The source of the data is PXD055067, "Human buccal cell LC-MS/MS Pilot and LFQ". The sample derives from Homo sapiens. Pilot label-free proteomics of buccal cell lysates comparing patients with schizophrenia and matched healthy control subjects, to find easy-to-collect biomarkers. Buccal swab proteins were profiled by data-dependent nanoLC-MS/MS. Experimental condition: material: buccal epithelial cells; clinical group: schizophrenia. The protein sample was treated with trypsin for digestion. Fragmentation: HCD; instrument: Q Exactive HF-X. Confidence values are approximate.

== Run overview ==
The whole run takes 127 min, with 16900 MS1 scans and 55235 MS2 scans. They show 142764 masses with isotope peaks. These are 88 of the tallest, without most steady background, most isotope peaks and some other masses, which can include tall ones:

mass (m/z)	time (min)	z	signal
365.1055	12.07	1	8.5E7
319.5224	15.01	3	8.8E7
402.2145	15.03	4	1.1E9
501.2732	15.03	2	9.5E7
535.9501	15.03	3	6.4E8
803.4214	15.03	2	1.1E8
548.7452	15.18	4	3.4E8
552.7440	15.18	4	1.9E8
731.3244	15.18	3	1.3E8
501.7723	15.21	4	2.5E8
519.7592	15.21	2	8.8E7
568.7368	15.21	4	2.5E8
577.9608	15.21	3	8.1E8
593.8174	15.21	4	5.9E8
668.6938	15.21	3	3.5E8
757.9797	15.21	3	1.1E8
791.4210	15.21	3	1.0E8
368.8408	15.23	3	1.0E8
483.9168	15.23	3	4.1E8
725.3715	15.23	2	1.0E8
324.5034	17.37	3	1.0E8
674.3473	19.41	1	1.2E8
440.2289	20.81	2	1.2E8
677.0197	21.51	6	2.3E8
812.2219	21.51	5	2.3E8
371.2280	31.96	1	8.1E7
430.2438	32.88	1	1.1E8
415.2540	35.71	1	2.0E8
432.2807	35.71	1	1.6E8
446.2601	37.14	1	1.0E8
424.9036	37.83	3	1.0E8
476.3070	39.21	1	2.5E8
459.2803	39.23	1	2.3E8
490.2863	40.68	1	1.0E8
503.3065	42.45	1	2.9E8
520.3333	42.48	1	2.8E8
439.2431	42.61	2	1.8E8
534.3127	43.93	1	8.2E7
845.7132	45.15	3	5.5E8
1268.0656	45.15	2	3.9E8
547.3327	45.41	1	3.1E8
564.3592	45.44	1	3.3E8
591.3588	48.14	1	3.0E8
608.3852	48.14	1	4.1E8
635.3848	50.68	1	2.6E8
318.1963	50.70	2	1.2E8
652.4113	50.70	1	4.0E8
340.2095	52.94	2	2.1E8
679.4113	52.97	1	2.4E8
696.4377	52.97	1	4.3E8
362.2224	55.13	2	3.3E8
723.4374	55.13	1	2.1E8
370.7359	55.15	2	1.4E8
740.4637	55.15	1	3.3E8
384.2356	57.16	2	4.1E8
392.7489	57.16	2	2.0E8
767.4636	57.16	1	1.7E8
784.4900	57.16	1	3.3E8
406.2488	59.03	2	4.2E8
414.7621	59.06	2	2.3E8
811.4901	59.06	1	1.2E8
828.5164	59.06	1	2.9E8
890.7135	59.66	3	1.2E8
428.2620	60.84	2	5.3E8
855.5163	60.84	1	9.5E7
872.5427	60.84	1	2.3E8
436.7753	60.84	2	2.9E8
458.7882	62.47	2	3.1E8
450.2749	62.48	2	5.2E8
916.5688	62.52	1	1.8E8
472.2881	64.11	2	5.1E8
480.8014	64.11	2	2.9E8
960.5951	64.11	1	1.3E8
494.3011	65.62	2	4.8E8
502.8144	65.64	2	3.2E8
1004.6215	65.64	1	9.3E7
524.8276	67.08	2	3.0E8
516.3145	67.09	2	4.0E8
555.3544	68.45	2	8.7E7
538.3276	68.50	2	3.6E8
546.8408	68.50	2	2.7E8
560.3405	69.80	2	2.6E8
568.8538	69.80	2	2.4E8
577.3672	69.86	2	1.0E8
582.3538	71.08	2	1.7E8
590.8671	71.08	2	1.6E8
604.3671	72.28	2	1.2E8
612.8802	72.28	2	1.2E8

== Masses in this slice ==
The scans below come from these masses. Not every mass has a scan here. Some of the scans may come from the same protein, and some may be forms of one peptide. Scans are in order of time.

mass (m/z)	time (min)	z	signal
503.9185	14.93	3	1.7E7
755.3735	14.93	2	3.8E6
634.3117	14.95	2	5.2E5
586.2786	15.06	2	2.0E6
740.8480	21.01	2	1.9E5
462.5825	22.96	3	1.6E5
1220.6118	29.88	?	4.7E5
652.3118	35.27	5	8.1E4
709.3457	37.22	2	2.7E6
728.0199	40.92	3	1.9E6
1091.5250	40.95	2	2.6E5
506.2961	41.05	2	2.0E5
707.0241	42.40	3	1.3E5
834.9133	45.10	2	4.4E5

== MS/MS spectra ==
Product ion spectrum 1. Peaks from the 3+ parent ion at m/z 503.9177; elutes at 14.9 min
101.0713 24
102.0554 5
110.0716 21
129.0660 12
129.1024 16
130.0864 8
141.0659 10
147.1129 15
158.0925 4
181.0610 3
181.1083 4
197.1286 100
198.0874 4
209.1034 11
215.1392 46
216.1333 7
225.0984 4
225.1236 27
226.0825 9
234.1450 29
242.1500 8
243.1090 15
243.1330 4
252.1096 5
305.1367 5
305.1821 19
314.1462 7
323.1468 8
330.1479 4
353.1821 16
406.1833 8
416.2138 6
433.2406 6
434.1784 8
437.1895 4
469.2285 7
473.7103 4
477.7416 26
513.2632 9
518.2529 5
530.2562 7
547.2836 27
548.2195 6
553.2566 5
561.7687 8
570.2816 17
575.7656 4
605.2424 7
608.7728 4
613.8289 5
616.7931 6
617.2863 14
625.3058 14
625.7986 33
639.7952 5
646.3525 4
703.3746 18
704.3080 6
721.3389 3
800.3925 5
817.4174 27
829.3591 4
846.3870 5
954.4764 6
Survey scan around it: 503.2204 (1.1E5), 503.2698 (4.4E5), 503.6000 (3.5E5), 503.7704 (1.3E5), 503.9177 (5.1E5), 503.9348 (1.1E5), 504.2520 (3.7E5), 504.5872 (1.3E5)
Labelled peaks: 147.1129 y1 +K, 234.1450 y2 +S, 305.1821 y3 +A, 433.2406 y4 +Q, 547.2836 y5 +N, 646.3525 y6 +V, 703.3746 y7 +G, 817.4174 y8 +N, 954.4764 y9 +H, 477.7416 y9^2+, 513.2632 y10^2+ +A, 570.2816 y11^2+ +N, 243.1330 b2 +EL, 129.1024 y1-H2O, 130.0864 y1-NH3, 216.1333 y2-H2O, 416.2138 y4-NH3, 530.2562 y5-NH3, 800.3925 y8-NH3, 469.2285 y9-NH3^2+, 561.7687 y11-NH3^2+, 625.3058 y12-H2O^2+, 625.7986 y12-NH3^2+, 225.1236 b2-H2O, 353.1821 b3-H2O, 846.3870 b8-H2O, 102.0554 a1, 215.1392 a2, 181.1083 internal AH-CO, 209.1034 internal AH, 242.1500 internal LQ, 243.1090 internal QN, 252.1096 internal HN, 314.1462 internal QNA, 323.1468 internal NAH, 437.1895 internal NAHN, 101.0713 immonium Q, 110.0716 immonium H
Peptide call: ELQNAHNGVNQASK [very high]
From: Suprabasin (SBSN, Q6UWP8)

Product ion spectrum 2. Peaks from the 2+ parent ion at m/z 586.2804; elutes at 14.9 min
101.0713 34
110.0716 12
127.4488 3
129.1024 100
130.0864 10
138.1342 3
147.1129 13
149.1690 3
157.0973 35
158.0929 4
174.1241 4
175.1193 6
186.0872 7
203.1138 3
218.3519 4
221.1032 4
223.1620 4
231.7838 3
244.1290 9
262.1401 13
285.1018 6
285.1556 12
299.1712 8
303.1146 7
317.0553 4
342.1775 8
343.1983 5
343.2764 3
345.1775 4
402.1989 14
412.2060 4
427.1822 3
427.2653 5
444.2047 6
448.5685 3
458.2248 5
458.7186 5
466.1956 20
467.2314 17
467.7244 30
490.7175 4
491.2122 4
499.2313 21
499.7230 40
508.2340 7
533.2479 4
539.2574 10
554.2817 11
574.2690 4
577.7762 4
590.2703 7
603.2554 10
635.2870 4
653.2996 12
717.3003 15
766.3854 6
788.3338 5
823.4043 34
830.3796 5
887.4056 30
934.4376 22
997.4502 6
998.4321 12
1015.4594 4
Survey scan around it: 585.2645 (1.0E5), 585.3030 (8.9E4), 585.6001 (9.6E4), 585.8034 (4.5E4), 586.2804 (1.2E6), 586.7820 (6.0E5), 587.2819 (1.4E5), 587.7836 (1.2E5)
Labelled peaks: 147.1129 y1 +K, 262.1401 y2 +D, 466.1956 y4 +GM(ox), 603.2554 y5 +H, 717.3003 y6 +N, 830.3796 y7 +L, 887.4056 y8 +G, 444.2047 y8^2+, 1015.4594 y9 +Q, 508.2340 y9^2+, 157.0973 b2 +GV, 285.1556 b3 +Q, 342.1775 b4 +G, 130.0864 y1-NH3, 244.1290 y2-H2O, 345.1775 y3-CH4SO, 402.1989 y4-CH4SO, 539.2574 y5-CH4SO, 653.2996 y6-CH4SO, 766.3854 y7-CH4SO, 823.4043 y8-CH4SO, 412.2060 y8-CH4SO^2+, 997.4502 y9-H2O, 998.4321 y9-NH3, 499.2313 y9-H2O^2+, 499.7230 y9-NH3^2+, 129.1024 a2, 554.2817 parent-CH4SO^2+, 158.0929 internal QG-CO, 186.0872 internal QG, 299.1712 internal QGL, 101.0713 immonium Q, 110.0716 immonium H
Peptide call: GVQGLNHGM(ox)DK [very high]
From: Suprabasin (SBSN, Q6UWP8)

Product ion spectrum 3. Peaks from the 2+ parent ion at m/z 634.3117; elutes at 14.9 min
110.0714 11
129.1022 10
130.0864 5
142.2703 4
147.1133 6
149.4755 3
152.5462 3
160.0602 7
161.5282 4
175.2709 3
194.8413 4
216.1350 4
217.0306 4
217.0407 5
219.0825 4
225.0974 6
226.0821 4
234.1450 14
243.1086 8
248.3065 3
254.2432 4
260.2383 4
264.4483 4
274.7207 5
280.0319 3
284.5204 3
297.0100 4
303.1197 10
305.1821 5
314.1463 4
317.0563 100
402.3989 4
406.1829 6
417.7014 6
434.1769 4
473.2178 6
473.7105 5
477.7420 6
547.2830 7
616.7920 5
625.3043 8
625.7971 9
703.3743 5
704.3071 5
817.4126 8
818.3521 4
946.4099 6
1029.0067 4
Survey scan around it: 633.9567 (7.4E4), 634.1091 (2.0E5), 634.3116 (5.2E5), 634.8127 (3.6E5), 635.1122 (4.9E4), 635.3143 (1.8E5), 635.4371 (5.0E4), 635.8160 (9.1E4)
Compared with scan 1, the neutral mass is about 242.12 Da lighter. The peaks in common include scan 1's y1, y2, y3, y5, y7, y8 and y9^2+.
Labelled peaks: 147.1133 y1 +K, 234.1450 y2 +S, 305.1821 y3 +A, 547.2830 y5 +NQ, 703.3743 y7 +GV, 817.4126 y8 +N, 477.7420 y9^2+ +H, 243.1086 b2 +QN, 314.1463 b3 +A, 129.1022 y1-H2O, 130.0864 y1-NH3, 216.1350 y2-H2O, 225.0974 b2-H2O, 226.0821 b2-NH3, 434.1769 b4-NH3, 704.3071 b7-NH3, 818.3521 b8-NH3, 946.4099 b9-NH3, 473.2178 b9-H2O^2+, 473.7105 b9-NH3^2+, 625.3043 parent-H2O^2+, 625.7971 parent-NH3^2+, 110.0714 immonium H
Peptide call: QNAHNGVNQASK [very high]
From: Suprabasin (SBSN, Q6UWP8)

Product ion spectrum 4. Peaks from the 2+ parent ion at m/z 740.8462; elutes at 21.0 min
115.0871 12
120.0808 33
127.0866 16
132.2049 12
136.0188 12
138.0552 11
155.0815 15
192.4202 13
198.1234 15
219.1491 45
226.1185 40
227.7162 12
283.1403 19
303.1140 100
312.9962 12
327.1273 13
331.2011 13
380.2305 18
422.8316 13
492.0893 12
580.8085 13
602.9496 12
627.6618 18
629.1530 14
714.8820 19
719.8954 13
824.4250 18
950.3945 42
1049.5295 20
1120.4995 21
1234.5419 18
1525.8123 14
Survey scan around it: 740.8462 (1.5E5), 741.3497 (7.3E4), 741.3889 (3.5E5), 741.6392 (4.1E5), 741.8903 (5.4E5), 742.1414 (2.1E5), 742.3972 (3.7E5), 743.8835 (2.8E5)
Labelled peaks: 950.3945 y9, 1120.4995 y11 +GL, 1234.5419 y12 +N, 219.1491 a2, 120.0808 immonium F
Peptide call: VFNGLSNM(diox)GSHTGK [very low]
From: Suprabasin (SBSN, Q6UWP8), if the peptide is right

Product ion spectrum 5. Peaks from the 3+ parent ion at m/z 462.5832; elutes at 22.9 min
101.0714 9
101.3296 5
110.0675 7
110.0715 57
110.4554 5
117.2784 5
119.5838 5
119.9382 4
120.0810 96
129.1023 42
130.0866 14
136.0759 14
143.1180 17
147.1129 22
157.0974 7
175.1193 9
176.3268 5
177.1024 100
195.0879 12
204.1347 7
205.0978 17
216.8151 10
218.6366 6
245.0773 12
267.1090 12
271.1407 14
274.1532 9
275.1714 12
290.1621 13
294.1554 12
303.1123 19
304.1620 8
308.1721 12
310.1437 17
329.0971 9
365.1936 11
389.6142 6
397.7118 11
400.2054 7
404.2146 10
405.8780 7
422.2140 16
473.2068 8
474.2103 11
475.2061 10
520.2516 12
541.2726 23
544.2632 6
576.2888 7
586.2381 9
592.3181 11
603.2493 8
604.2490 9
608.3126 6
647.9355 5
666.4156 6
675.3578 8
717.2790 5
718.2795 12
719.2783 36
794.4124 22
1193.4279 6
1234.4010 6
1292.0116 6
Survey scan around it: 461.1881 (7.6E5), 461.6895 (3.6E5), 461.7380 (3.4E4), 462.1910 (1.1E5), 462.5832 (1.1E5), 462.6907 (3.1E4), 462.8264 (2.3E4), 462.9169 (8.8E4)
Labelled peaks: 147.1129 y1 +K, 204.1347 y2 +G, 275.1714 y3 +A, 404.2146 y4 +E, 541.2726 y5 +H, 271.1407 y5^2+, 794.4124 y8 +PGV, 397.7118 y8^2+, 608.3126 y12^2+, 405.8780 y12^3+, 308.1721 b3 +AVH, 365.1936 b4 +G, 592.3181 b6 +VQ, 129.1023 y1-H2O, 130.0866 y1-NH3, 290.1621 b3-H2O, 143.1180 a2, 294.1554 internal VHG, 422.2140 internal HGVQ, 520.2516 internal PGVHE, 101.0714 immonium Q, 110.0715 immonium H
Peptide call: AVHGVQPGVHEAGK [very high]
From: Suprabasin (SBSN, Q6UWP8)

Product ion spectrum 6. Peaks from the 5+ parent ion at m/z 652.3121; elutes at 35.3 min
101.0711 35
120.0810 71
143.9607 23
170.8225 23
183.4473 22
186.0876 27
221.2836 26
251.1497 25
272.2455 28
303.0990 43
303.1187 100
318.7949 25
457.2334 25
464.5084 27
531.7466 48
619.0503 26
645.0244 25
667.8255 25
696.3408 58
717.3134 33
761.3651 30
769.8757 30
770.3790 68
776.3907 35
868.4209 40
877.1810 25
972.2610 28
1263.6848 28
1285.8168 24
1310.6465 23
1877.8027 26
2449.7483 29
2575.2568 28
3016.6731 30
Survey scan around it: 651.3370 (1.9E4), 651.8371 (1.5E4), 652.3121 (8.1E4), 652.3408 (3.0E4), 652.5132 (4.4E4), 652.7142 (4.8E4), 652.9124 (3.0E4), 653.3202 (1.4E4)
Labelled peaks: 776.3907 y7, 457.2334 y8^2+ +H, 667.8255 y12^2+, 696.3408 y13^2+ +G, 769.8757 y14^2+ +F, 531.7466 b11^2+, 717.3134 b15^2+, 761.3651 y14-NH3^2+, 101.0711 immonium Q, 120.0810 immonium F, 770.3790 y14^2+ 13C
Peptide call: FGQGAHHAAGQAGNEAGRFGQGVHHGLSEGWK as its M+2 isotope [very low]; or FGQGAHHAAGQAGN(deam)EAGRFGQGVHHGLSEGWK as its M+1 isotope [very low]; or FGQGAHHAAGQAGNEAGRFGQ(deam)GVHHGLSEGWK as its M+1 isotope [very low]
Either deamidation, or the instrument picked a heavier isotope.
From: Suprabasin (SBSN, Q6UWP8), if the peptide is right

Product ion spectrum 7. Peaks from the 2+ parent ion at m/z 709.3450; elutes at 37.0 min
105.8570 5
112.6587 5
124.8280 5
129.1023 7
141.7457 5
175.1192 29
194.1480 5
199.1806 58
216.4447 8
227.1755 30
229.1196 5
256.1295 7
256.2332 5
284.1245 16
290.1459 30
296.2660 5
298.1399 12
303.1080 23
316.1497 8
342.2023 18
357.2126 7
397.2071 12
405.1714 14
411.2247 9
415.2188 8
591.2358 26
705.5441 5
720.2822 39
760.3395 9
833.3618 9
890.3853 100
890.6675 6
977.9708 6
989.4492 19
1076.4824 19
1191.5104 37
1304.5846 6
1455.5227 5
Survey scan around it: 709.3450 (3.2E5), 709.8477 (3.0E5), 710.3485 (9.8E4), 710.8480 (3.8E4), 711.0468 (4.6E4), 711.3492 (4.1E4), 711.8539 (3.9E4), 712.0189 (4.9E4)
Labelled peaks: 175.1192 y1 +R, 290.1459 y2 +D, 405.1714 y3 +D, 591.2358 y5 +AD, 720.2822 y6 +E, 833.3618 y7 +I, 890.3853 y8 +G, 989.4492 y9 +V, 1076.4824 y10 +S, 1191.5104 y11 +D, 1304.5846 y12 +L, 227.1755 b2 +IL, 342.2023 b3 +D, 411.2247 b4-H2O, 199.1806 a2, 229.1196 internal LD, 298.1399 internal LDS-H2O, 316.1497 internal LDS, 357.2126 internal SVGI, 415.2188 internal LDSV
Peptide call: ILDSVGIEADDDR [very high]
From: Large ribosomal subunit protein P2 (RPLP2, P05387)

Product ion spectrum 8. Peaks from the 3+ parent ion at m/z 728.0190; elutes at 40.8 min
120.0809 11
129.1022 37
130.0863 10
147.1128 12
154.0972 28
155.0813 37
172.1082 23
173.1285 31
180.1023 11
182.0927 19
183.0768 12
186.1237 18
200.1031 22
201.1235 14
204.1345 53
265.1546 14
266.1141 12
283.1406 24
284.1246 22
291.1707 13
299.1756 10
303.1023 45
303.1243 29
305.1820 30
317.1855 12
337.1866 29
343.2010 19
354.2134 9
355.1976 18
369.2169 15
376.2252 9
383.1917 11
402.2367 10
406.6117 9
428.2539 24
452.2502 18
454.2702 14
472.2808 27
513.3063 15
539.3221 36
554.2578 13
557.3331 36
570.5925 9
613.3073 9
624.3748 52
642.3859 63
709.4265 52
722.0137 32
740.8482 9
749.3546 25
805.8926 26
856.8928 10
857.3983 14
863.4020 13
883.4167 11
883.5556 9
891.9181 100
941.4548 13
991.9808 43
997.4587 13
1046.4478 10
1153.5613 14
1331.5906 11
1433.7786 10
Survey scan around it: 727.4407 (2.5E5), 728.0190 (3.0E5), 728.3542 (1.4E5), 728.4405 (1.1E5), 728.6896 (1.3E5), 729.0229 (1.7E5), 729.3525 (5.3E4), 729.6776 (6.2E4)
Labelled peaks: 147.1128 y1 +K, 204.1345 y2 +G, 305.1820 y3 +T, 452.2502 y4 +F, 997.4587 y9, 1153.5613 y10 +R, 749.3546 y13^2+ +NTE, 805.8926 y14^2+ +I, 863.4020 y15^2+ +D, 891.9181 y16^2+ +G, 941.4548 y17^2+ +V, 991.9808 y18^2+ +T, 200.1031 b2 +QA, 129.1022 y1-H2O, 130.0863 y1-NH3, 186.1237 y2-H2O, 182.0927 b2-H2O, 183.0768 b2-NH3, 283.1406 b3-H2O, 284.1246 b3-NH3, 383.1917 b4-NH3, 554.2578 b6-H2O, 883.4167 b9-NH3, 856.8928 b16-H2O^2+, 857.3983 b16-NH3^2+, 172.1082 a2, 722.0137 parent-H2O^3+, 155.0813 internal PG, 173.1285 internal TV-CO, 201.1235 internal TV, 120.0809 immonium F
Peptide call: QATVGDINTERPGM(diox)LDFTGK [high]
From: Acyl-CoA-binding protein (DBI, P07108)

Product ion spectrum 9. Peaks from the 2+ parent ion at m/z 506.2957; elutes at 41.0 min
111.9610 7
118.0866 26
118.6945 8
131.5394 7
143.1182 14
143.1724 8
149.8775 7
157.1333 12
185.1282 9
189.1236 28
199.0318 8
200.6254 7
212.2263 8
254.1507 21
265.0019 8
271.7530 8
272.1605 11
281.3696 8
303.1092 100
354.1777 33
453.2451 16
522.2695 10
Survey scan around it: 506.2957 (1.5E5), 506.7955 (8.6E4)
Labelled peaks: 118.0866 y1 +V, 189.1236 y2 +A, 185.1282 b2 +LA, 272.1605 b3 +S, 254.1507 b3-H2O, 157.1333 a2, 354.1777 internal PAGGA, 453.2451 internal PAGGAV
Peptide call: LASVPAGGAVAV [moderate]
From: Large ribosomal subunit protein P2 (RPLP2, P05387), if the peptide is right

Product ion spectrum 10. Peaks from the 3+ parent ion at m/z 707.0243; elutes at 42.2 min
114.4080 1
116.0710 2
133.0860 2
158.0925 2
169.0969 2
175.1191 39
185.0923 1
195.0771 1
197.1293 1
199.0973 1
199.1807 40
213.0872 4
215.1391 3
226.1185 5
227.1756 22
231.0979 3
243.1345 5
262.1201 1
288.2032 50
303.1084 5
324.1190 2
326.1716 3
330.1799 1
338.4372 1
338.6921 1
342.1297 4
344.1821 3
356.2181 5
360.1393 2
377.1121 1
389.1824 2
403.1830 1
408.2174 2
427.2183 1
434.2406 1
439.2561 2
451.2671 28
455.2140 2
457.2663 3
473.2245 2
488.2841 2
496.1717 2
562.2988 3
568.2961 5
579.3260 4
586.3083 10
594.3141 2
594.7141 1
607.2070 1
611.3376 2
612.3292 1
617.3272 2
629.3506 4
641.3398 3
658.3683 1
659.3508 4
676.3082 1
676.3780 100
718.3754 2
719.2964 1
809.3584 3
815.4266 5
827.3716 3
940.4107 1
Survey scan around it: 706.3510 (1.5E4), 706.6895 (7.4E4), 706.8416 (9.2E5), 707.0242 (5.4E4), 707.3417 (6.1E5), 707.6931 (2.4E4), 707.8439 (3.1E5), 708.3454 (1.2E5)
Labelled peaks: 175.1191 y1 +R, 288.2032 y2 +L, 488.2841 y4 +AE, 617.3272 y5 +E, 718.3754 y6 +T, 815.4266 y7 +P, 408.2174 y7^2+, 243.1345 b2 +EL, 158.0925 y1-NH3, 215.1391 a2
Peptide call: ELGTVM(ox)RSLGQN(deam)PTEAELR as its M+1 isotope [low]; or ELGTVM(ox)RSLGQ(deam)NPTEAELR as its M+1 isotope [very low]
From: Calmodulin-like protein 3 (CALML3, P27482), if the peptide is right

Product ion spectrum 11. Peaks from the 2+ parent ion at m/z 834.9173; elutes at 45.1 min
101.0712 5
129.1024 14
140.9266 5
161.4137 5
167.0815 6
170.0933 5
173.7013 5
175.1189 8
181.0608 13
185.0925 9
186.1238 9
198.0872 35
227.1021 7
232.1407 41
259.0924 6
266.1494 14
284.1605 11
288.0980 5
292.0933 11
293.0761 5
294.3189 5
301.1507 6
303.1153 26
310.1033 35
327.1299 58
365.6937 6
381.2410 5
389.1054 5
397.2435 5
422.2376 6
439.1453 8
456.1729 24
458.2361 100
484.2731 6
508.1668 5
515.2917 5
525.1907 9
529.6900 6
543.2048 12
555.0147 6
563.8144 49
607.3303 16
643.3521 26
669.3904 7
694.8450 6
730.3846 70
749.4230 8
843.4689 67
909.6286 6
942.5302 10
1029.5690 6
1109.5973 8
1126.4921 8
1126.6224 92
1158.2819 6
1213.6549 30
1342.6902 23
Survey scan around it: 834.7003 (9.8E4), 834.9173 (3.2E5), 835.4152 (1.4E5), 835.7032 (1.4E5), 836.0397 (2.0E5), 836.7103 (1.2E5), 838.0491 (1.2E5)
Labelled peaks: none made
Peptide call: unassigned

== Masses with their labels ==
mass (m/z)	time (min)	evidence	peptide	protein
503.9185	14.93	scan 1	ELQNAHNGVNQASK	SBSN
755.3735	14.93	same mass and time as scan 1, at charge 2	ELQNAHNGVNQASK	SBSN
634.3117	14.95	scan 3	QNAHNGVNQASK	SBSN
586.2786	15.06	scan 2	GVQGLNHGM(ox)DK	SBSN
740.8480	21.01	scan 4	VFNGLSNM(diox)GSHTGK (only a guess)	SBSN, if the peptide is right
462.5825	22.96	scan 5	AVHGVQPGVHEAGK	SBSN
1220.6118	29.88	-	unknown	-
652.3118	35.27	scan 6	FGQGAHHAAGQAGNEAGRFGQGVHHGLSEGWK as its M+2 isotope (only a guess)	SBSN, if the peptide is right
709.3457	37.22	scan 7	ILDSVGIEADDDR	RPLP2
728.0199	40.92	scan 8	QATVGDINTERPGM(diox)LDFTGK	DBI
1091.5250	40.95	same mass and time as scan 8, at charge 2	QATVGDINTERPGM(diox)LDFTGK	DBI
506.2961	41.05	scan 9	LASVPAGGAVAV (uncertain)	RPLP2, if the peptide is right
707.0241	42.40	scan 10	ELGTVM(ox)RSLGQN(deam)PTEAELR as its M+1 isotope (only a guess)	CALML3, if the peptide is right
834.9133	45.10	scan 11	unknown	-

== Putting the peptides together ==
- Scans 1, 2, 3 and 5: 4 peptides of Suprabasin (SBSN, Q6UWP8). These scans cover residues 86-96, 440-453 and 526-539 of its 590 residues. Scans 4 and 6 may belong here too.